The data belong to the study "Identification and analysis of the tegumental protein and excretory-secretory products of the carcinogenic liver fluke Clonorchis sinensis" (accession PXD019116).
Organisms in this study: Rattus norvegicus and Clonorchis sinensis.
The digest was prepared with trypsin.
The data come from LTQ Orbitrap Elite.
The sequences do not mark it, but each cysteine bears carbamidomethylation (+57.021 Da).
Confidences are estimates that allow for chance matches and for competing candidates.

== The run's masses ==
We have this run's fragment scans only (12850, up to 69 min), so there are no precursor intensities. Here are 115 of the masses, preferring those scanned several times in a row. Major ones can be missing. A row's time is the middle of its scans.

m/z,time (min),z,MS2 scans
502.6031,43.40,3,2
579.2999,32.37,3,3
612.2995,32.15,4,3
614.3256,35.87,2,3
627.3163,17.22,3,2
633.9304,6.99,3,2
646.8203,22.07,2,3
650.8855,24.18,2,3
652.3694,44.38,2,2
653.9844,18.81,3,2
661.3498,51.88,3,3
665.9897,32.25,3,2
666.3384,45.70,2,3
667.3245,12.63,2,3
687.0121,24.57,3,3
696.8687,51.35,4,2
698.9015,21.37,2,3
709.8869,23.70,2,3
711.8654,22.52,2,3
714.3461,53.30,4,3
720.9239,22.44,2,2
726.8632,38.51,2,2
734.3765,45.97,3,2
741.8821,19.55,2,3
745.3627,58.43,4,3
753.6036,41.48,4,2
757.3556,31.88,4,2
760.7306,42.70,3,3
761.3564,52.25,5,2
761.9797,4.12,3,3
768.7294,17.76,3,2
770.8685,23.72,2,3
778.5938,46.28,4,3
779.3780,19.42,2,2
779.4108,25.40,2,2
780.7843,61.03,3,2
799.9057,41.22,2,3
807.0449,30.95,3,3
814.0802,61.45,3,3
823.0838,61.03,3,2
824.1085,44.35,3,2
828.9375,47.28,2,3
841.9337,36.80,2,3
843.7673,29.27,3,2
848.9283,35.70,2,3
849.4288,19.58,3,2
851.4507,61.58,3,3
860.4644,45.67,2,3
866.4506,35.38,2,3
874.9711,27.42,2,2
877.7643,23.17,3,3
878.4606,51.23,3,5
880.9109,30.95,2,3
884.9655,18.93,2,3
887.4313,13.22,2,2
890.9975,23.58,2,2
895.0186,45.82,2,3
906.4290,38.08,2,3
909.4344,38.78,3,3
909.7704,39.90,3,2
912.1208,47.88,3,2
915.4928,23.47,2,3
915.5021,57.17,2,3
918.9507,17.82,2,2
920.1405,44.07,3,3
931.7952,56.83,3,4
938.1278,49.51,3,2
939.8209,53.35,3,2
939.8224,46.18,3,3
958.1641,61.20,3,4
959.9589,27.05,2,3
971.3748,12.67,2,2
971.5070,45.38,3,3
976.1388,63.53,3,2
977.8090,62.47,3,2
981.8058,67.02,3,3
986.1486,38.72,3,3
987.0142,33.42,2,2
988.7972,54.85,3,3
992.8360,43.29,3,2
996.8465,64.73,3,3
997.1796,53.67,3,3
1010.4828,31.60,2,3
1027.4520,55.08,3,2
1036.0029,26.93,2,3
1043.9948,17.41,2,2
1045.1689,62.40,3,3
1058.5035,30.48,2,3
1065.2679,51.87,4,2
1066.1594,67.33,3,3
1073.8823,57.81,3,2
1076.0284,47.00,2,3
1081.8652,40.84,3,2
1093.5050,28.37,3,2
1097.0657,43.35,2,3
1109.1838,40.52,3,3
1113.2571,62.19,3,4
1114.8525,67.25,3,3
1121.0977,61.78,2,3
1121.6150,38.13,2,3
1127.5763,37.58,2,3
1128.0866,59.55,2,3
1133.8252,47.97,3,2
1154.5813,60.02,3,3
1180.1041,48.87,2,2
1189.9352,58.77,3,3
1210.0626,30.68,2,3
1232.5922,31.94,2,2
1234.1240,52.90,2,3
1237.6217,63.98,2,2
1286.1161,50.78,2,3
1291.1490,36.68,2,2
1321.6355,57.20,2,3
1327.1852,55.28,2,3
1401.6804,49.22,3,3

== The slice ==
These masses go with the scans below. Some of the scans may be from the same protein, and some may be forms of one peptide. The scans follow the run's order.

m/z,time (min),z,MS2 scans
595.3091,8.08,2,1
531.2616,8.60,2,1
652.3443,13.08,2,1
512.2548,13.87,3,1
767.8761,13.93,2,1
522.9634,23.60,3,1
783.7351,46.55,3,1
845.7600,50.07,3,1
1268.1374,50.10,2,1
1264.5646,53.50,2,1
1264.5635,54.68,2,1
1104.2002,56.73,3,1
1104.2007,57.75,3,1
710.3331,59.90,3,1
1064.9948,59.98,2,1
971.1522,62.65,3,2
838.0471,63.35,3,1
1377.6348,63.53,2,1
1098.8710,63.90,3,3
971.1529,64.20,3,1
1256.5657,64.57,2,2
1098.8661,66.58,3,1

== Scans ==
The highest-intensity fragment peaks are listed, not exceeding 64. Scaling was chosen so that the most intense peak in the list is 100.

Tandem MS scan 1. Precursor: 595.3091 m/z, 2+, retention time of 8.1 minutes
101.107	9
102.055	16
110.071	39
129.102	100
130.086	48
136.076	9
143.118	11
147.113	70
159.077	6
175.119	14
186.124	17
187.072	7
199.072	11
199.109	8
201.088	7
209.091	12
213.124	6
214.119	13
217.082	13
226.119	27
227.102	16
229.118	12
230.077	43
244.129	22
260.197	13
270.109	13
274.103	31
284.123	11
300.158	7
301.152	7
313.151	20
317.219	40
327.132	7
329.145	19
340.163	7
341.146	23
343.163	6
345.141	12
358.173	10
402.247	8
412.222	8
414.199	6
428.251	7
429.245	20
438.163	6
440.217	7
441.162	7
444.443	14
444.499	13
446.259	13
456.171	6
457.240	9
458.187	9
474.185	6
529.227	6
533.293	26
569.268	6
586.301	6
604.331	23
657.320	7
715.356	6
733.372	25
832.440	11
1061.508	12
Best candidate: KDNVEASEGIK, very strong
Protein: Myoglobin (CSKR_112293, Q8T6J8)
Identified fragments: {"y1": 147.113, "y2": 260.197, "y3": 317.219, "y4": 446.259, "y5": 533.293, "y6": 604.331, "y7": 733.372, "y8": 832.440, "y10": 1061.508, "b2": 244.129, "b3": 358.173, "b4": 457.240, "b6": 657.320, "y1-H2O": 129.102, "y1-NH3": 130.086, "y4-H2O": 428.251, "y7-H2O": 715.356, "b2-H2O": 226.119, "b2-NH3": 227.102, "b3-H2O": 340.163, "b3-NH3": 341.146, "b4-NH3": 440.217, "a1": 101.107, "a4": 429.245, "prec-H2O++": 586.301, "internal AS": 159.077, "internal NV-CO": 186.124, "internal EG": 187.072, "internal SE-H2O": 199.072, "internal EA": 201.088, "internal NV": 214.119, "internal SE": 217.082, "internal VE": 229.118, "internal DN": 230.077, "internal SEG": 274.103, "internal VEA": 300.158, "internal DNV": 329.145, "internal NVE": 343.163, "internal ASEG": 345.141, "internal NVEA": 414.199, "internal DNVE": 458.187, "Imm-E": 102.055}

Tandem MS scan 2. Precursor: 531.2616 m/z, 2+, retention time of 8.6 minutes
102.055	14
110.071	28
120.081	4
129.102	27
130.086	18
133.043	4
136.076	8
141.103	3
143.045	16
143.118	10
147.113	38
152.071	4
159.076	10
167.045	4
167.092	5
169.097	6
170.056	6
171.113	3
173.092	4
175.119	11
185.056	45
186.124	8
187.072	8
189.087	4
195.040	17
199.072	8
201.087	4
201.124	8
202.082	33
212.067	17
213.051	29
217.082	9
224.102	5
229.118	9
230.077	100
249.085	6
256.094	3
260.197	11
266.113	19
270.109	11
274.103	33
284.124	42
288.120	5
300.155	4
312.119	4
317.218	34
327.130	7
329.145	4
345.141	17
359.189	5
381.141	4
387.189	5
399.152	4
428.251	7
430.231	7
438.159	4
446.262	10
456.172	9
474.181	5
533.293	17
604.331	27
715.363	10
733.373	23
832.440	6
Relative to scan 1, the neutral mass is about 128.09 Da lighter. Shared peaks include that scan's y1, y2, y3, y4, y5, y6, y7 and y8. Moved by the same mass: that scan's b3 to 230.077 (b2 here), b4 to 329.145 (b3 here).
Best candidate: DNVEASEGIK, very strong
Protein: Myoglobin (CSKR_112293, Q8T6J8)
Identified fragments: {"y1": 147.113, "y2": 260.197, "y3": 317.218, "y4": 446.262, "y5": 533.293, "y6": 604.331, "y7": 733.373, "y8": 832.440, "b2": 230.077, "b3": 329.145, "y1-H2O": 129.102, "y1-NH3": 130.086, "y4-H2O": 428.251, "y7-H2O": 715.363, "b2-H2O": 212.067, "b2-NH3": 213.051, "b3-NH3": 312.119, "a2": 202.082, "internal GI-CO": 143.118, "internal AS": 159.076, "internal GI": 171.113, "internal EA-CO": 173.092, "internal EG": 187.072, "internal SE-CO": 189.087, "internal SE-H2O": 199.072, "internal EA": 201.087, "internal VE-CO": 201.124, "internal SE": 217.082, "internal VE": 229.118, "internal SEG-H2O": 256.094, "internal EAS-H2O": 270.109, "internal SEG": 274.103, "internal EAS": 288.120, "internal VEA": 300.155, "internal ASEG": 345.141, "internal VEAS": 387.189, "Imm-E": 102.055}

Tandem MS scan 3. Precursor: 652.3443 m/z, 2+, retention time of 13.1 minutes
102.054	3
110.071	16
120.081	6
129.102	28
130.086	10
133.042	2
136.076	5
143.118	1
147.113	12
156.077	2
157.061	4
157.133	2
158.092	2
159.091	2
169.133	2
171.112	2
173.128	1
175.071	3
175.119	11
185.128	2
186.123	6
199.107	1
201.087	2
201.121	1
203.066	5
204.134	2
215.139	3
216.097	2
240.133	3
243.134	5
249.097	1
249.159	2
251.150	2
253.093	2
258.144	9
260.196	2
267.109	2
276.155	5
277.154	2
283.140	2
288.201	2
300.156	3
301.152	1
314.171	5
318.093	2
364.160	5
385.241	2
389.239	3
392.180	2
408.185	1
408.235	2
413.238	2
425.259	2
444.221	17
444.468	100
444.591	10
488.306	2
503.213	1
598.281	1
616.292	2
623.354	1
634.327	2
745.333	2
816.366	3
Best candidate: SDDGKLEAVLEK, very strong
Protein: Myoglobin (CSKR_112293, Q8T6J8)
Identified fragments: {"y1": 147.113, "y2": 276.155, "y3": 389.239, "y4": 488.306, "b2": 203.066, "b3": 318.093, "b5": 503.213, "b6": 616.292, "b7": 745.333, "b8": 816.366, "y1-H2O": 129.102, "y1-NH3": 130.086, "y2-H2O": 258.144, "b6-H2O": 598.281, "a2": 175.071, "Imm-E": 102.054}

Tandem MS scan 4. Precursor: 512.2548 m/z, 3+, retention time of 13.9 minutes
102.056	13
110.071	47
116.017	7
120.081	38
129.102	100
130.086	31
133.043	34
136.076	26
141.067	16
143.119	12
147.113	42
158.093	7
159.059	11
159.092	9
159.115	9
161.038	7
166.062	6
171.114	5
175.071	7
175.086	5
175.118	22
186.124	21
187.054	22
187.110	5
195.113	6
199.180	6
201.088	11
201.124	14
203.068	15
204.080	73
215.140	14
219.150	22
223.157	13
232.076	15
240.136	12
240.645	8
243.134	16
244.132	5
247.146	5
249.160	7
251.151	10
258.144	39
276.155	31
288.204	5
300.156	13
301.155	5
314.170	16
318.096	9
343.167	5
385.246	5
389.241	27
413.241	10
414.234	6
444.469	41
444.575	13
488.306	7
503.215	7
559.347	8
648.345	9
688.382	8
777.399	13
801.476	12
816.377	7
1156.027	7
Compared with scan 3, this peptide measures about 231.07 Da heavier. The peaks in common include that scan's y1, y2, y3 and y4.
Best candidate: CASDDGKLEAVLEK, very strong
Protein: Myoglobin (CSKR_112293, Q8T6J8)
Identified fragments: {"y1": 147.113, "y2": 276.155, "y3": 389.241, "y4": 488.306, "y5": 559.347, "y6": 688.382, "y7": 801.476, "b2": 232.076, "y1-H2O": 129.102, "y1-NH3": 130.086, "y2-H2O": 258.144, "a1": 133.043, "a2": 204.080, "internal EAV": 300.156, "internal LEA": 314.170, "internal SDD": 318.096, "internal LEAV": 413.241, "internal DGKL": 414.234, "Imm-E": 102.056}

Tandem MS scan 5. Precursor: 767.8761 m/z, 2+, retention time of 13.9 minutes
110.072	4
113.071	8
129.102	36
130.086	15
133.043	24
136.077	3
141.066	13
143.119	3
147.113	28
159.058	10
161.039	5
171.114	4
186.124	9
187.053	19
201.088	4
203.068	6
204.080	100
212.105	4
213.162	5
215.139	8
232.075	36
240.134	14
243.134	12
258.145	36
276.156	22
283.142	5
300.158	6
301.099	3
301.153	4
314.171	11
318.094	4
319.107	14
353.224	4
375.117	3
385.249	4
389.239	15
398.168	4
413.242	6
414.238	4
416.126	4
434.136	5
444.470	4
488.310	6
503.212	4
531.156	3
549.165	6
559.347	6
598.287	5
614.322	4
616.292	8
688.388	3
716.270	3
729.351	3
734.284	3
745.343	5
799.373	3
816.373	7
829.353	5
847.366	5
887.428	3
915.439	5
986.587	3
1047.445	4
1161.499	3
The same neutral mass as scan 4, at another charge and at about the same time. Recurring here: scan 4's b2, y1, y2, y3, y4, y5 and y6.
Best candidate: CASDDGKLEAVLEK, very strong
Protein: Myoglobin (CSKR_112293, Q8T6J8)
Identified fragments: {"y1": 147.113, "y2": 276.156, "y3": 389.239, "y4": 488.310, "y5": 559.347, "y6": 688.388, "y9": 986.587, "b2": 232.075, "b3": 319.107, "b4": 434.136, "b5": 549.165, "b7": 734.284, "b8": 847.366, "b10": 1047.445, "y1-H2O": 129.102, "y1-NH3": 130.086, "y2-H2O": 258.145, "b3-H2O": 301.099, "b4-H2O": 416.126, "b5-H2O": 531.156, "b7-H2O": 716.270, "b8-H2O": 829.353, "a1": 133.043, "a2": 204.080, "internal AV-CO": 143.119, "internal AV": 171.114, "internal GK": 186.124, "internal EA": 201.088, "internal SD": 203.068, "internal VL": 213.162, "internal LE-CO": 215.139, "internal LE": 243.134, "internal EAV": 300.158, "internal DGK": 301.153, "internal LEA": 314.171, "internal SDD": 318.094, "internal SDDG": 375.117, "internal LEAV": 413.242, "internal DGKL": 414.238}

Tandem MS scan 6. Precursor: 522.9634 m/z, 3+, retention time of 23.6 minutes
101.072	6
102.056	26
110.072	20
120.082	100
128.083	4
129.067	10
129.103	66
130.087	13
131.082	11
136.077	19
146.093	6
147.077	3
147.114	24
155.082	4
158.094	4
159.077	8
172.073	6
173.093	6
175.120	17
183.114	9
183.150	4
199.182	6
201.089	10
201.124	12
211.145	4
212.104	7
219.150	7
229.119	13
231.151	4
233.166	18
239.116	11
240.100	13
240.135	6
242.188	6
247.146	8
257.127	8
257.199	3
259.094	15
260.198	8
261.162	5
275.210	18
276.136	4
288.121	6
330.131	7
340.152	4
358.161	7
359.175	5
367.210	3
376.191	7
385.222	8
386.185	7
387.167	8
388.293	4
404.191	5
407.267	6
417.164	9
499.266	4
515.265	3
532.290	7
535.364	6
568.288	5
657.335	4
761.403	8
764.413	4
Best candidate: KQQFLSAEEVFIK, strong
Protein: Myoglobin (CSKR_112293, Q8T6J8)
Identified fragments: {"y1": 147.114, "y2": 260.198, "y3": 407.267, "b3": 385.222, "b4": 532.290, "y1-H2O": 129.103, "y1-NH3": 130.087, "y2-H2O": 242.188, "b2-NH3": 240.135, "b3-H2O": 367.210, "b4-NH3": 515.265, "internal SAE": 288.121, "internal AEE": 330.131, "internal EEV-H2O": 340.152, "internal EEV": 358.161, "internal EVF": 376.191, "internal QQF": 404.191, "internal SAEE": 417.164, "Imm-Q": 101.072, "Imm-E": 102.056, "Imm-F": 120.082}

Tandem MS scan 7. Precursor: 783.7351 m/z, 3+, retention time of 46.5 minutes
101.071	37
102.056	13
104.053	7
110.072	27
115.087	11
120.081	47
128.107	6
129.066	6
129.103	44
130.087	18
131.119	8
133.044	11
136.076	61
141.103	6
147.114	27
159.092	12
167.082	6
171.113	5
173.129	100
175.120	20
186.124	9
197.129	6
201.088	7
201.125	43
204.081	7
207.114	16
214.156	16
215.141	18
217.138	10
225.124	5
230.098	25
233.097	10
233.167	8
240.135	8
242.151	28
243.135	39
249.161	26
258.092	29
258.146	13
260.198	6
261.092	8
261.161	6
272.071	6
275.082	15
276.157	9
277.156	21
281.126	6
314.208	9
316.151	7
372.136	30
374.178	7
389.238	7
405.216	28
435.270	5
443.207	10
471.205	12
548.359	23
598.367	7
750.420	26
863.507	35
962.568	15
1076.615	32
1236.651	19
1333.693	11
Compared with scan 4, this peptide measures about 814.44 Da heavier. Recurring here: that scan's y1, y2 and y3.
Best candidate: SILEMLQCASDDGKLEAVLEK, moderate
Protein: Myoglobin (CSKR_112293, Q8T6J8), if the peptide is right
Identified fragments: {"y1": 147.114, "y2": 276.157, "y3": 389.238, "b2": 201.125, "b3": 314.208, "y1-H2O": 129.103, "y1-NH3": 130.087, "y2-H2O": 258.146, "a2": 173.129, "internal LEM": 374.178, "Imm-Q": 101.071, "Imm-E": 102.056, "Imm-M": 104.053, "Imm-C(cam)": 133.044}

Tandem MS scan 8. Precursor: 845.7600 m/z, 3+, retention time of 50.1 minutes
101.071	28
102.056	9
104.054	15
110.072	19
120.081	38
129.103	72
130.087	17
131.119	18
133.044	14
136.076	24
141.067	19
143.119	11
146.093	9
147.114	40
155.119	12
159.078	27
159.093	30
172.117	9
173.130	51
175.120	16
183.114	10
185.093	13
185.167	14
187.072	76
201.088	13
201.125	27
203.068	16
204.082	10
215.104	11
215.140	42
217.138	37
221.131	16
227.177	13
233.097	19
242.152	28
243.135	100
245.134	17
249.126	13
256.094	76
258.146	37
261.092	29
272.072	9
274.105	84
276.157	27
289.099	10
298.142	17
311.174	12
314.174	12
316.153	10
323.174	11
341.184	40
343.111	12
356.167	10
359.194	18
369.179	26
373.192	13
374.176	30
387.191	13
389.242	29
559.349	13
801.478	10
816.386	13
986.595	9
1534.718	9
Relative to scan 4, this peptide measures about 1000.52 Da heavier. Shared peaks include that scan's y1, y2, y3, y5 and y7.
Best candidate: ADSILEMLQCASDDGKLEAVLEK, strong
Protein: Myoglobin (CSKR_112293, Q8T6J8)
Identified fragments: {"y1": 147.114, "y2": 276.157, "y3": 389.242, "y5": 559.349, "y7": 801.478, "y9": 986.595, "b2": 187.072, "b3": 274.105, "b4": 387.191, "y1-H2O": 129.103, "y1-NH3": 130.087, "y2-H2O": 258.146, "b3-H2O": 256.094, "b4-H2O": 369.179, "a2": 159.078, "a4": 359.194, "internal DSI-H2O": 298.142, "internal LEA": 314.174, "internal DSI": 316.153, "internal LEM-H2O": 356.167, "internal MLQ": 373.192, "internal LEM": 374.176, "Imm-Q": 101.071, "Imm-E": 102.056, "Imm-M": 104.054, "Imm-C(cam)": 133.044}

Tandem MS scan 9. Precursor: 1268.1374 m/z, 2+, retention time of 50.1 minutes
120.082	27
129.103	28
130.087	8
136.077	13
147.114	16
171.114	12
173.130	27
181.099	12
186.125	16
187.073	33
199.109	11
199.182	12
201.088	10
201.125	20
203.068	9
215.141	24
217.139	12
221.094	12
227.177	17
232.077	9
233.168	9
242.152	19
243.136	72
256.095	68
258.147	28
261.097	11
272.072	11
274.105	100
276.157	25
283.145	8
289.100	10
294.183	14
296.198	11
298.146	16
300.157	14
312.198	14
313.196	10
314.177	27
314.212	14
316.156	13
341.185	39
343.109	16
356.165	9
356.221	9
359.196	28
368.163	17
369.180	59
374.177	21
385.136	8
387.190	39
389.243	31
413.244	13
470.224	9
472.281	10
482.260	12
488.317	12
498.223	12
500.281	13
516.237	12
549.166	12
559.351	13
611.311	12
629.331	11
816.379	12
The same neutral mass as scan 8, in a different charge state and at about the same time. The peaks in common include that scan's b2, b3, b4, y1, y2, y3 and y5.
Best candidate: ADSILEMLQCASDDGKLEAVLEK, strong
Protein: Myoglobin (CSKR_112293, Q8T6J8)
Identified fragments: {"y1": 147.114, "y2": 276.157, "y3": 389.243, "y4": 488.317, "y5": 559.351, "b2": 187.073, "b3": 274.105, "b4": 387.190, "y1-H2O": 129.103, "y1-NH3": 130.087, "y2-H2O": 258.147, "b3-H2O": 256.095, "b4-H2O": 369.180, "b5-H2O": 482.260, "b6-H2O": 611.311, "a4": 359.196, "internal SIL-H2O": 296.198, "internal EAV": 300.157, "internal SIL": 314.212, "internal LEM-H2O": 356.165, "internal ILE": 356.221, "internal LEM": 374.177, "internal LEAV": 413.244}

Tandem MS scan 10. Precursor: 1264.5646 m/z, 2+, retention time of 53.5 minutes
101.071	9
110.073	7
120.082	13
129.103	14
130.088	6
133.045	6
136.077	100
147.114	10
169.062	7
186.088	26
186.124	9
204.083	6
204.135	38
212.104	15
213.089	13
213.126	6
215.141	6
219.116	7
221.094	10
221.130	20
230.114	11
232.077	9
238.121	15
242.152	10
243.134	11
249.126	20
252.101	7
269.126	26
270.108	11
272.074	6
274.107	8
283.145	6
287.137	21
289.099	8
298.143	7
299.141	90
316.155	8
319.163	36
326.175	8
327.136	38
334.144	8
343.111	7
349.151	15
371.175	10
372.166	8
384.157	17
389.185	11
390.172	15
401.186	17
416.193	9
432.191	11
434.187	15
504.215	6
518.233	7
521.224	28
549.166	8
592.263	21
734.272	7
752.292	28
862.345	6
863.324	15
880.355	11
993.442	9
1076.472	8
Best candidate: YYGQTFADSILEM(+15.99)LQCASDDGK, very strong
Protein: Myoglobin (CSKR_112293, Q8T6J8)
Identified fragments: {"y1": 147.114, "y2": 204.135, "y3": 319.163, "y4": 434.187, "y5": 521.224, "y6": 592.263, "y7": 752.292, "y8": 880.355, "y9": 993.442, "b2": 327.136, "b3": 384.157, "y1-H2O": 129.103, "y1-NH3": 130.088, "y2-H2O": 186.124, "y8-H2O": 862.345, "y8-NH3": 863.324, "y10-CH4SO": 1076.472, "a2": 299.141, "internal GQ": 186.088, "internal CA-CO": 204.083, "internal QT-H2O": 212.104, "internal LE-CO": 215.141, "internal FA": 219.116, "internal YG": 221.094, "internal TF-CO": 221.130, "internal QT": 230.114, "internal CA": 232.077, "internal LQ": 242.152, "internal LE": 243.134, "internal TF": 249.126, "internal GQT-H2O": 269.126, "internal ADS": 274.107, "internal GQT": 287.137, "internal QC": 289.099, "internal DSI-H2O": 298.143, "internal DSI": 316.155, "internal FAD": 334.144, "internal YGQ": 349.151, "internal M(+15.99)LQ": 389.185, "internal LEM(+15.99)": 390.172, "internal EM(+15.99)LQ": 518.233, "Imm-Q": 101.071, "Imm-F": 120.082, "Imm-C(cam)": 133.045, "Imm-Y": 136.077}

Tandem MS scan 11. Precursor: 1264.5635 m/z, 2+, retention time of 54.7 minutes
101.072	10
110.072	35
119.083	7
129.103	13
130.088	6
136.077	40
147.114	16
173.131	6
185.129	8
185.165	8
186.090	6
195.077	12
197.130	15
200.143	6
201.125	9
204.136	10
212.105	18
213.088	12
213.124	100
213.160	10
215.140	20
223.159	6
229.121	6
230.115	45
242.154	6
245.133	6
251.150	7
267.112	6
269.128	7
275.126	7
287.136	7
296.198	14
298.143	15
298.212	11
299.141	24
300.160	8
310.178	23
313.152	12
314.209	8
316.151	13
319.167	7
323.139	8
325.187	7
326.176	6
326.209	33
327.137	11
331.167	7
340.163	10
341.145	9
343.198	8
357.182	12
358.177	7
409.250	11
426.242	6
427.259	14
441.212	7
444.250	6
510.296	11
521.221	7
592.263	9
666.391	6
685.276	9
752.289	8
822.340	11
Same precursor as scan 10. Shared peaks include that scan's b2, y1, y2, y3, y5, y6 and y7.
Best candidate: YYGQTFADSILEM(+15.99)LQCASDDGK, strong
Protein: Myoglobin (CSKR_112293, Q8T6J8)
Identified fragments: {"y1": 147.114, "y2": 204.136, "y3": 319.167, "y5": 521.221, "y6": 592.263, "y7": 752.289, "b2": 327.137, "y1-H2O": 129.103, "y1-NH3": 130.088, "a2": 299.141, "Imm-Q": 101.072, "Imm-Y": 136.077}

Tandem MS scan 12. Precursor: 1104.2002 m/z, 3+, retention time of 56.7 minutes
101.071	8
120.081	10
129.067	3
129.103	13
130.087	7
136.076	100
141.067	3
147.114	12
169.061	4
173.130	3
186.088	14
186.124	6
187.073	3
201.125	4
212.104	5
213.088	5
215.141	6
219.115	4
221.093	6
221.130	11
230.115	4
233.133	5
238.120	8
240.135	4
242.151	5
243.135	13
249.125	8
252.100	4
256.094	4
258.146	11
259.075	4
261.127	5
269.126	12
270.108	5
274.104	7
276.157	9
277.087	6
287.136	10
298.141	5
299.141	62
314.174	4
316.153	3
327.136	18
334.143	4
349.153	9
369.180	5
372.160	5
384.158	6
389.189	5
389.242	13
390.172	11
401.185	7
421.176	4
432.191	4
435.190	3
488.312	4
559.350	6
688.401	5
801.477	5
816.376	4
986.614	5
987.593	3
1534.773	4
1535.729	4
Compared with scan 10, the neutral mass is about 782.46 Da heavier. Recurring here: that scan's b2, b3 and y1.
Best candidate: YYGQTFADSILEM(+15.99)LQCASDDGKLEAVLEK, strong
Protein: Myoglobin (CSKR_112293, Q8T6J8)
Identified fragments: {"y1": 147.114, "y2": 276.157, "y3": 389.242, "y4": 488.312, "y5": 559.350, "y7": 801.477, "b2": 327.136, "b3": 384.158, "y1-H2O": 129.103, "y1-NH3": 130.087, "y2-H2O": 258.146, "a2": 299.141, "internal SI-CO": 173.130, "internal GQ": 186.088, "internal GK": 186.124, "internal AD": 187.073, "internal SI": 201.125, "internal QT-H2O": 212.104, "internal LE-CO": 215.141, "internal FA": 219.115, "internal YG": 221.093, "internal TF-CO": 221.130, "internal QT": 230.115, "internal M(+15.99)L-CO": 233.133, "internal LQ": 242.151, "internal LE": 243.135, "internal TF": 249.125, "internal ADS-H2O": 256.094, "internal EM(+15.99)-H2O": 259.075, "internal M(+15.99)L": 261.127, "internal GQT-H2O": 269.126, "internal ADS": 274.104, "internal EM(+15.99)": 277.087, "internal GQT": 287.136, "internal DSI-H2O": 298.141, "internal LEA": 314.174, "internal DSI": 316.153, "internal FAD": 334.143, "internal YGQ": 349.153, "internal LEM(+15.99)-H2O": 372.160, "internal M(+15.99)LQ": 389.189, "internal LEM(+15.99)": 390.172, "internal FADS": 421.176, "internal TFAD": 435.190, "Imm-Q": 101.071, "Imm-F": 120.081, "Imm-Y": 136.076}

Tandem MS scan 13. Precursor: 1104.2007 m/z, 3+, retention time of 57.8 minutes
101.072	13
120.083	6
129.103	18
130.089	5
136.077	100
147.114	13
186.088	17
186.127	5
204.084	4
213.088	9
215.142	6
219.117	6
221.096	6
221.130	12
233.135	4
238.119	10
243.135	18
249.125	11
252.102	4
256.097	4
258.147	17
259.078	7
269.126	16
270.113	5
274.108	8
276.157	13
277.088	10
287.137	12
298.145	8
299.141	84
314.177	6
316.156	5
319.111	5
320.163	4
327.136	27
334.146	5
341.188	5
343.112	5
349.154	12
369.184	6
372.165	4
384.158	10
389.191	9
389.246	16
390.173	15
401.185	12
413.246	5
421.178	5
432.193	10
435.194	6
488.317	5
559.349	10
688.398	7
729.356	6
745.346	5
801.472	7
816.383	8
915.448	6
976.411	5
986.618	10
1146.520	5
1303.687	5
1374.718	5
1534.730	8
The same precursor as scan 12. Recurring here: that scan's b2, b3, y1, y2, y3, y4, y5 and y7.
Best candidate: YYGQTFADSILEM(+15.99)LQCASDDGKLEAVLEK, strong
Protein: Myoglobin (CSKR_112293, Q8T6J8)
Identified fragments: {"y1": 147.114, "y2": 276.157, "y3": 389.246, "y4": 488.317, "y5": 559.349, "y6": 688.398, "y7": 801.472, "y12": 1303.687, "y13": 1374.718, "b2": 327.136, "b3": 384.158, "b10": 1146.520, "y1-H2O": 129.103, "y1-NH3": 130.089, "y2-H2O": 258.147, "a2": 299.141, "internal GQ": 186.088, "internal GK": 186.127, "internal LE-CO": 215.142, "internal TF-CO": 221.130, "internal LE": 243.135, "internal TF": 249.125, "internal ADS-H2O": 256.097, "internal EM(+15.99)-H2O": 259.078, "internal GQT-H2O": 269.126, "internal ADS": 274.108, "internal EM(+15.99)": 277.088, "internal GQT": 287.137, "internal DSI": 316.156, "internal CAS": 319.111, "internal TFA": 320.163, "internal YGQ": 349.154, "internal M(+15.99)LQ": 389.191, "internal LEM(+15.99)": 390.173, "internal LEAV": 413.246, "internal FADS": 421.178, "internal TFAD": 435.194, "Imm-Q": 101.072, "Imm-F": 120.083, "Imm-Y": 136.077}

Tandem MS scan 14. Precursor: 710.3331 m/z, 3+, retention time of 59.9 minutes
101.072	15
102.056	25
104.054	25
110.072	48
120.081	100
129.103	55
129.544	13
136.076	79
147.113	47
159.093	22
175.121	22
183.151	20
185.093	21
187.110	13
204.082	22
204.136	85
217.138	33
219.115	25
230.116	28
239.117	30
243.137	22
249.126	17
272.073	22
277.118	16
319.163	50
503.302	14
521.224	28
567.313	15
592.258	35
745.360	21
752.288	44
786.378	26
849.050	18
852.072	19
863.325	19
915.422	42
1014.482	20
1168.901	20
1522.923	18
Relative to scan 11, the neutral mass is about 399.13 Da lighter. The peaks in common include that scan's y1, y2, y3, y5, y6 and y7.
Best candidate: QTFADSILEMLQCASDDGK, strong
Protein: Myoglobin (CSKR_112293, Q8T6J8)
Identified fragments: {"y1": 147.113, "y2": 204.136, "y3": 319.163, "y5": 521.224, "y6": 592.258, "y7": 752.288, "b2": 230.116, "y1-H2O": 129.103, "y2-NH3": 187.110, "y8-NH3": 863.325, "b7-H2O": 745.360, "a1": 101.072, "internal FA": 219.115, "internal LE": 243.137, "internal TF": 249.126, "Imm-E": 102.056, "Imm-M": 104.054, "Imm-F": 120.081}

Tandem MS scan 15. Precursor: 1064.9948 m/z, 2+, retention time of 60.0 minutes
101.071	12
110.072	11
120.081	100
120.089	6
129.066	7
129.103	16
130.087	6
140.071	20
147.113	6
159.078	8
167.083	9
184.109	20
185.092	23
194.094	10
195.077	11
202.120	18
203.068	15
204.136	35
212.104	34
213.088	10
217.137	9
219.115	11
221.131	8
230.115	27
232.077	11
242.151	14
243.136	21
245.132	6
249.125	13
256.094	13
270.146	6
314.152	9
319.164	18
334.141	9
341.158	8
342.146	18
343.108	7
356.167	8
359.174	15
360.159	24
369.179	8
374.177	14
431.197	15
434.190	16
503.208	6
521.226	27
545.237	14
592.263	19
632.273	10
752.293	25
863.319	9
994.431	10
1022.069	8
The same neutral mass as scan 14, at another charge and at about the same time. Recurring here: scan 14's b2, y1, y2, y3, y5, y6 and y7.
Best candidate: QTFADSILEMLQCASDDGK, strong
Protein: Myoglobin (CSKR_112293, Q8T6J8)
Identified fragments: {"y1": 147.113, "y2": 204.136, "y3": 319.164, "y4": 434.190, "y5": 521.226, "y6": 592.263, "y7": 752.293, "b2": 230.115, "y1-H2O": 129.103, "y1-NH3": 130.087, "y5-H2O": 503.208, "y8-NH3": 863.319, "b2-H2O": 212.104, "b2-NH3": 213.088, "b3-H2O": 359.174, "b3-NH3": 360.159, "b4-NH3": 431.197, "b5-H2O": 545.237, "b6-H2O": 632.273, "a1": 101.071, "a2": 202.120, "internal AS": 159.078, "internal DS": 203.068, "internal ML-CO": 217.137, "internal FA": 219.115, "internal TF-CO": 221.131, "internal CA": 232.077, "internal LQ": 242.151, "internal LE": 243.136, "internal ML": 245.132, "internal TF": 249.125, "internal FAD": 334.141, "internal LEM-H2O": 356.167, "internal LEM": 374.177, "Imm-F": 120.081}

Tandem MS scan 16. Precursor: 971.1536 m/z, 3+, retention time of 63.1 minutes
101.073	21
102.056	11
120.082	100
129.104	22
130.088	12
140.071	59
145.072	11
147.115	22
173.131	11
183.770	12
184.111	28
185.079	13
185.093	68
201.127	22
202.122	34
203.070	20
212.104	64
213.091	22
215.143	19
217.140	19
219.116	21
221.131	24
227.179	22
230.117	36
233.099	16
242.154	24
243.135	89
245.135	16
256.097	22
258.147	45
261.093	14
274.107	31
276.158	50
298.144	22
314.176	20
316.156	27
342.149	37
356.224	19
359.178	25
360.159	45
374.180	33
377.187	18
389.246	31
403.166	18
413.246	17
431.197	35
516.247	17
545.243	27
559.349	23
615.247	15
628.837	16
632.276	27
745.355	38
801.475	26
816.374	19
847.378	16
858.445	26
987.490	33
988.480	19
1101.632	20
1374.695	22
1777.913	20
Compared with scan 9, this peptide measures about 376.18 Da heavier. Shared peaks include that scan's y1, y2, y3 and y5.
Best candidate: QTFADSILEMLQCASDDGKLEAVLEK, strong
Protein: Myoglobin (CSKR_112293, Q8T6J8)
Identified fragments: {"y1": 147.115, "y2": 276.158, "y3": 389.246, "y5": 559.349, "y7": 801.475, "y10": 1101.632, "b2": 230.117, "b3": 377.187, "y1-H2O": 129.104, "y1-NH3": 130.088, "y2-H2O": 258.147, "b2-H2O": 212.104, "b2-NH3": 213.091, "b3-H2O": 359.178, "b3-NH3": 360.159, "b4-NH3": 431.197, "b5-H2O": 545.243, "b6-H2O": 632.276, "b7-H2O": 745.355, "b8-H2O": 858.445, "b9-H2O": 987.490, "b9-NH3": 988.480, "a1": 101.073, "a2": 202.122, "internal SI-CO": 173.131, "internal SI": 201.127, "internal DS": 203.070, "internal LE-CO": 215.143, "internal ML-CO": 217.140, "internal FA": 219.116, "internal IL": 227.179, "internal EM-CO": 233.099, "internal LQ": 242.154, "internal LE": 243.135, "internal ML": 245.135, "internal ADS-H2O": 256.097, "internal EM": 261.093, "internal ADS": 274.107, "internal DSI-H2O": 298.144, "internal LEA": 314.176, "internal DSI": 316.156, "internal ILE": 356.224, "internal LEM": 374.180, "internal LEAV": 413.246, "Imm-E": 102.056, "Imm-F": 120.082}

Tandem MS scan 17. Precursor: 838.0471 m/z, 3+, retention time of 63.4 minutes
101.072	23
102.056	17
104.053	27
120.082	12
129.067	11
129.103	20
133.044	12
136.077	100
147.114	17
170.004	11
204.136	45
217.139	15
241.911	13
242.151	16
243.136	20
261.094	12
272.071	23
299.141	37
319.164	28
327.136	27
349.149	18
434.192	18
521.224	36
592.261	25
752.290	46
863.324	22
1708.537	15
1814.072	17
Relative to scan 11, this peptide measures about 15.99 Da lighter. Shared peaks include scan 11's b2, y1, y2, y3, y5, y6 and y7.
Best candidate: YYGQTFADSILEMLQCASDDGK, strong
Protein: Myoglobin (CSKR_112293, Q8T6J8)
Identified fragments: {"y1": 147.114, "y2": 204.136, "y3": 319.164, "y4": 434.192, "y5": 521.224, "y6": 592.261, "y7": 752.290, "b2": 327.136, "y1-H2O": 129.103, "y8-NH3": 863.324, "a2": 299.141, "internal LQ": 242.151, "internal LE": 243.136, "internal EM": 261.094, "Imm-Q": 101.072, "Imm-E": 102.056, "Imm-M": 104.053, "Imm-F": 120.082, "Imm-C(cam)": 133.044, "Imm-Y": 136.077}

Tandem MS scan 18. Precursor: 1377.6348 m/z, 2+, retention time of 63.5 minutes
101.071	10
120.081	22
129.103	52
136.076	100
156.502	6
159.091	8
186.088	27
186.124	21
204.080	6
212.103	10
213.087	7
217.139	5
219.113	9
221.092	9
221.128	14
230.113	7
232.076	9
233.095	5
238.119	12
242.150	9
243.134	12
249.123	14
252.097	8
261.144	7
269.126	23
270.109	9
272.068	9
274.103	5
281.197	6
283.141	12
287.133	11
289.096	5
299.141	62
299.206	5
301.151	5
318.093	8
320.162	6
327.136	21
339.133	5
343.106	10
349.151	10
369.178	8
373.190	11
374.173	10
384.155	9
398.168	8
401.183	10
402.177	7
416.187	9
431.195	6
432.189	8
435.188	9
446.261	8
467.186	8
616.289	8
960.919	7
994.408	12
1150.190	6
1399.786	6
Against scan 17, this peptide measures about 242.14 Da heavier. Shared peaks include that scan's b2. Shifted by that mass: scan 17's y2 to 446.261 (y4 here), y7 to 994.408 (y9 here).
Best candidate: YYGQTFADSILEMLQCASDDGKLE, weak
Protein: Myoglobin (CSKR_112293, Q8T6J8), if the peptide is right
Identified fragments: {"y2": 261.144, "y4": 446.261, "y9": 994.408, "b2": 327.136, "b3": 384.155, "y2-H2O": 243.134, "a2": 299.141, "internal ADS": 274.103, "internal GQT": 287.133, "internal GKL": 299.206, "internal DGK": 301.151, "internal SDD": 318.093, "internal TFA": 320.162, "internal YGQ": 349.151, "internal MLQ": 373.190, "internal LEM": 374.173, "internal LQC": 402.177, "internal TFAD": 435.188, "Imm-Q": 101.071, "Imm-F": 120.081, "Imm-Y": 136.076}

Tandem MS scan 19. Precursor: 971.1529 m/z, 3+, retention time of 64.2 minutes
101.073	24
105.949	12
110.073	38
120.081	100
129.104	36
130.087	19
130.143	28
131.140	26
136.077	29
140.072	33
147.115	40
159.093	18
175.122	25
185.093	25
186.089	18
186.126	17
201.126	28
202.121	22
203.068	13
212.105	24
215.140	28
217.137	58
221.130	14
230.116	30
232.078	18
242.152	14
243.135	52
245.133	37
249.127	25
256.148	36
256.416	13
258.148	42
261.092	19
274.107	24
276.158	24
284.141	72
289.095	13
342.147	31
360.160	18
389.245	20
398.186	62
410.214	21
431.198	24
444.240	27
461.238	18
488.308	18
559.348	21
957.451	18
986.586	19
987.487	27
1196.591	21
Same precursor as scan 16. Shared peaks include that scan's b2, y1, y2, y3 and y5.
Best candidate: QTFADSILEMLQCASDDGKLEAVLEK, strong
Protein: Myoglobin (CSKR_112293, Q8T6J8)
Identified fragments: {"y1": 147.115, "y2": 276.158, "y3": 389.245, "y4": 488.308, "y5": 559.348, "y9": 986.586, "b2": 230.116, "y1-H2O": 129.104, "y1-NH3": 130.087, "y2-H2O": 258.148, "b2-H2O": 212.105, "b3-NH3": 360.160, "b4-NH3": 431.198, "b9-H2O": 987.487, "a1": 101.073, "a2": 202.121, "internal ADS": 274.107, "Imm-F": 120.081}

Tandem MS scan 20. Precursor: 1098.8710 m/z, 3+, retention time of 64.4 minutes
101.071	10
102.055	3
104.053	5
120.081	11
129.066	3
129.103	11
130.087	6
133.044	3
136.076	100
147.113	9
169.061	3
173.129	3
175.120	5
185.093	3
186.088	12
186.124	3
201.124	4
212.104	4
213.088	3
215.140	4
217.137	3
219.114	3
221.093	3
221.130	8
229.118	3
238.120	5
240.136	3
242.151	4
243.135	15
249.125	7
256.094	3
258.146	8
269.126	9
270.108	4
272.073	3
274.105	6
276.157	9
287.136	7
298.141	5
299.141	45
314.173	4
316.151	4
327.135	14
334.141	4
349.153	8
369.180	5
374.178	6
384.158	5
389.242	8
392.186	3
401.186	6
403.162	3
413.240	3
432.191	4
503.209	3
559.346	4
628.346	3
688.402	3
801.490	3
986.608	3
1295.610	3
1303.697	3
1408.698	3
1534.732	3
Compared with scan 12, the neutral mass is about 15.99 Da lighter. Shared peaks include scan 12's b2, b3, y1, y2, y3 and y5.
Best candidate: YYGQTFADSILEMLQCASDDGKLEAVLEK, strong
Protein: Myoglobin (CSKR_112293, Q8T6J8)
Identified fragments: {"y1": 147.113, "y2": 276.157, "y3": 389.242, "y5": 559.346, "b2": 327.135, "b3": 384.158, "y1-H2O": 129.103, "y1-NH3": 130.087, "y2-H2O": 258.146, "a2": 299.141, "internal SI-CO": 173.129, "internal GQ": 186.088, "internal GK": 186.124, "internal SI": 201.124, "internal LE-CO": 215.140, "internal FA": 219.114, "internal YG": 221.093, "internal TF-CO": 221.130, "internal LQ": 242.151, "internal LE": 243.135, "internal TF": 249.125, "internal ADS-H2O": 256.094, "internal GQT-H2O": 269.126, "internal ADS": 274.105, "internal GQT": 287.136, "internal DSI-H2O": 298.141, "internal LEA": 314.173, "internal DSI": 316.151, "internal FAD": 334.141, "internal YGQ": 349.153, "internal LEM": 374.178, "internal LEAV": 413.240, "Imm-Q": 101.071, "Imm-E": 102.055, "Imm-M": 104.053, "Imm-F": 120.081, "Imm-C(cam)": 133.044, "Imm-Y": 136.076}

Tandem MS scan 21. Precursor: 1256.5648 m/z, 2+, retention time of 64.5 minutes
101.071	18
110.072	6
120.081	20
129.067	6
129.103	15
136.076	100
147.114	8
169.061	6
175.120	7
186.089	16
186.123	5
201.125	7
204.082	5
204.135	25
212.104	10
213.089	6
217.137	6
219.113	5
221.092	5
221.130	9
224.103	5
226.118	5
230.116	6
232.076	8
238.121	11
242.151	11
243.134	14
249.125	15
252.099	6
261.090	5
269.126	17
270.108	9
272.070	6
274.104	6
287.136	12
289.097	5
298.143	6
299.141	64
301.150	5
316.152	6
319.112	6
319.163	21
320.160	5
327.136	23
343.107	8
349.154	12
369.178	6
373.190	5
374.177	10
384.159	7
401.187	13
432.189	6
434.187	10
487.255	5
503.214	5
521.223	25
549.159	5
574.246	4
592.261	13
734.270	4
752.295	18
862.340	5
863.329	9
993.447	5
Same neutral mass as scan 17, at another charge. Recurring here: scan 17's b2, y1, y2, y3, y4, y5, y6 and y7.
Best candidate: YYGQTFADSILEMLQCASDDGK, strong
Protein: Myoglobin (CSKR_112293, Q8T6J8)
Identified fragments: {"y1": 147.114, "y2": 204.135, "y3": 319.163, "y4": 434.187, "y5": 521.223, "y6": 592.261, "y7": 752.295, "b2": 327.136, "b3": 384.159, "y1-H2O": 129.103, "y2-H2O": 186.123, "y3-H2O": 301.150, "y5-H2O": 503.214, "y6-H2O": 574.246, "y8-H2O": 862.340, "y8-NH3": 863.329, "a2": 299.141, "internal GQ": 186.089, "internal SI": 201.125, "internal CA-CO": 204.082, "internal QT-H2O": 212.104, "internal FA": 219.113, "internal YG": 221.092, "internal TF-CO": 221.130, "internal QT": 230.116, "internal CA": 232.076, "internal LQ": 242.151, "internal LE": 243.134, "internal TF": 249.125, "internal EM": 261.090, "internal GQT-H2O": 269.126, "internal ADS": 274.104, "internal GQT": 287.136, "internal QC": 289.097, "internal DSI-H2O": 298.143, "internal DSI": 316.152, "internal CAS": 319.112, "internal TFA": 320.160, "internal YGQ": 349.154, "internal MLQ": 373.190, "internal LEM": 374.177, "Imm-Q": 101.071, "Imm-F": 120.081, "Imm-Y": 136.076}

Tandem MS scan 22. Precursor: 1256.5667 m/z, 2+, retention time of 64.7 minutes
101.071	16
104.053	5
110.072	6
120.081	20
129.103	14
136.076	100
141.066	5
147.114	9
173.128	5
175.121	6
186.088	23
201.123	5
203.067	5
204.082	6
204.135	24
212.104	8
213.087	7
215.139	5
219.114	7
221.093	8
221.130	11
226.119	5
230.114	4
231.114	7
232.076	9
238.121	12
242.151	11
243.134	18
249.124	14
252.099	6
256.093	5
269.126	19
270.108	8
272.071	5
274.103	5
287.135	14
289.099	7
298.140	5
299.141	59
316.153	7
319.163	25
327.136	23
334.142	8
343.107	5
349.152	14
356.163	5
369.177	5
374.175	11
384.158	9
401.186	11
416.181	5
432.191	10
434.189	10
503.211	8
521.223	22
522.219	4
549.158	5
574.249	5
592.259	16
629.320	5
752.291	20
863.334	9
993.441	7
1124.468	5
Same neutral mass as scan 17, in a different charge state. Shared peaks include scan 17's b2, y1, y2, y3, y4, y5, y6 and y7.
Best candidate: YYGQTFADSILEMLQCASDDGK, very strong
Protein: Myoglobin (CSKR_112293, Q8T6J8)
Identified fragments: {"y1": 147.114, "y2": 204.135, "y3": 319.163, "y4": 434.189, "y5": 521.223, "y6": 592.259, "y7": 752.291, "y9": 993.441, "y10": 1124.468, "b2": 327.136, "b3": 384.158, "y1-H2O": 129.103, "y4-H2O": 416.181, "y5-H2O": 503.211, "y6-H2O": 574.249, "y8-NH3": 863.334, "a2": 299.141, "a3": 356.163, "internal SI-CO": 173.128, "internal GQ": 186.088, "internal SI": 201.123, "internal DS": 203.067, "internal CA-CO": 204.082, "internal QT-H2O": 212.104, "internal LE-CO": 215.139, "internal FA": 219.114, "internal YG": 221.093, "internal TF-CO": 221.130, "internal QT": 230.114, "internal TF-H2O": 231.114, "internal CA": 232.076, "internal LQ": 242.151, "internal LE": 243.134, "internal TF": 249.124, "internal ADS-H2O": 256.093, "internal GQT-H2O": 269.126, "internal ADS": 274.103, "internal GQT": 287.135, "internal QC": 289.099, "internal DSI-H2O": 298.140, "internal DSI": 316.153, "internal FAD": 334.142, "internal YGQ": 349.152, "internal LEM": 374.175, "Imm-Q": 101.071, "Imm-M": 104.053, "Imm-F": 120.081, "Imm-Y": 136.076}

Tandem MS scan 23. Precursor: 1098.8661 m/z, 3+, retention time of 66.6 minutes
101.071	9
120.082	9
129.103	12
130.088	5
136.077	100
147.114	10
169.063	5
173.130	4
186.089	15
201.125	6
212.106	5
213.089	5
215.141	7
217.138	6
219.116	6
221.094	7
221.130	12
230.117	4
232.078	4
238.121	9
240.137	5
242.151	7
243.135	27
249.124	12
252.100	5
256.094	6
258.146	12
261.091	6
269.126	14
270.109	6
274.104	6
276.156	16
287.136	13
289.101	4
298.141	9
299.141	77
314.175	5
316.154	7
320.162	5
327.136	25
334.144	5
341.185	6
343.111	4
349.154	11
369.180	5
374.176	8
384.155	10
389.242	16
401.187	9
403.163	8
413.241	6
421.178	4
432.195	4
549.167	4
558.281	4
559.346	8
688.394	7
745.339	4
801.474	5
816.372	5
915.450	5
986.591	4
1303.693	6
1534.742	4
The same precursor as scan 20, but 2 min later. The peaks in common include scan 20's b2, b3, y1, y2, y3 and y5.
Best candidate: YYGQTFADSILEMLQCASDDGKLEAVLEK, strong
Protein: Myoglobin (CSKR_112293, Q8T6J8)
Identified fragments: {"y1": 147.114, "y2": 276.156, "y3": 389.242, "y5": 559.346, "y6": 688.394, "y7": 801.474, "y9": 986.591, "y12": 1303.693, "y14": 1534.742, "b2": 327.136, "b3": 384.155, "y1-H2O": 129.103, "y1-NH3": 130.088, "y2-H2O": 258.146, "a2": 299.141, "internal SI-CO": 173.130, "internal GQ": 186.089, "internal SI": 201.125, "internal QT-H2O": 212.106, "internal LE-CO": 215.141, "internal FA": 219.116, "internal YG": 221.094, "internal TF-CO": 221.130, "internal QT": 230.117, "internal CA": 232.078, "internal LQ": 242.151, "internal LE": 243.135, "internal TF": 249.124, "internal ADS-H2O": 256.094, "internal EM": 261.091, "internal GQT-H2O": 269.126, "internal ADS": 274.104, "internal GQT": 287.136, "internal DSI-H2O": 298.141, "internal LEA": 314.175, "internal DSI": 316.154, "internal TFA": 320.162, "internal FAD": 334.144, "internal YGQ": 349.154, "internal LEM": 374.176, "internal LEAV": 413.241, "Imm-Q": 101.071, "Imm-F": 120.082, "Imm-Y": 136.077}

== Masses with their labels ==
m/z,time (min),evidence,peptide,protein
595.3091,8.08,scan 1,KDNVEASEGIK,Myoglobin (Q8T6J8)
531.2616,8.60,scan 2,DNVEASEGIK,Myoglobin (Q8T6J8)
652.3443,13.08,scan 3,SDDGKLEAVLEK,Myoglobin (Q8T6J8)
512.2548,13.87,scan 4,CASDDGKLEAVLEK,Myoglobin (Q8T6J8)
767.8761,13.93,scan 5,CASDDGKLEAVLEK,Myoglobin (Q8T6J8)
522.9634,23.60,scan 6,KQQFLSAEEVFIK,Myoglobin (Q8T6J8)
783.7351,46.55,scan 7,SILEMLQCASDDGKLEAVLEK (uncertain),"Myoglobin (Q8T6J8), if the peptide is right"
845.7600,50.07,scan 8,ADSILEMLQCASDDGKLEAVLEK,Myoglobin (Q8T6J8)
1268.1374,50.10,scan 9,ADSILEMLQCASDDGKLEAVLEK,Myoglobin (Q8T6J8)
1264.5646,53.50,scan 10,YYGQTFADSILEM(+15.99)LQCASDDGK,Myoglobin (Q8T6J8)
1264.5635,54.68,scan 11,YYGQTFADSILEM(+15.99)LQCASDDGK,Myoglobin (Q8T6J8)
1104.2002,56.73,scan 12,YYGQTFADSILEM(+15.99)LQCASDDGKLEAVLEK,Myoglobin (Q8T6J8)
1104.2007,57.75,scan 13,YYGQTFADSILEM(+15.99)LQCASDDGKLEAVLEK,Myoglobin (Q8T6J8)
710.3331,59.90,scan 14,QTFADSILEMLQCASDDGK,Myoglobin (Q8T6J8)
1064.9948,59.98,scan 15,QTFADSILEMLQCASDDGK,Myoglobin (Q8T6J8)
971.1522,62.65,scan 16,QTFADSILEMLQCASDDGKLEAVLEK,Myoglobin (Q8T6J8)
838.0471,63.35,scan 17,YYGQTFADSILEMLQCASDDGK,Myoglobin (Q8T6J8)
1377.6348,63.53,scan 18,YYGQTFADSILEMLQCASDDGKLE (uncertain),"Myoglobin (Q8T6J8), if the peptide is right"
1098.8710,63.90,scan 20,YYGQTFADSILEMLQCASDDGKLEAVLEK,Myoglobin (Q8T6J8)
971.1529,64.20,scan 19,QTFADSILEMLQCASDDGKLEAVLEK,Myoglobin (Q8T6J8)
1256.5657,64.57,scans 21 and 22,YYGQTFADSILEMLQCASDDGK,Myoglobin (Q8T6J8)
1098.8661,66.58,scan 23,YYGQTFADSILEMLQCASDDGKLEAVLEK,Myoglobin (Q8T6J8)

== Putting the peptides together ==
- Scans 1, 2, 3, 4, 5, 6, 8, 9, 10, 11, 12, 13, 14, 15, 16, 17, 19, 20, 21, 22 and 23: 10 peptides of Myoglobin (CSKR_112293, Q8T6J8). These scans cover residues 56-95 and 107-119 of its 150 residues. Scans 7 and 18 may belong here too.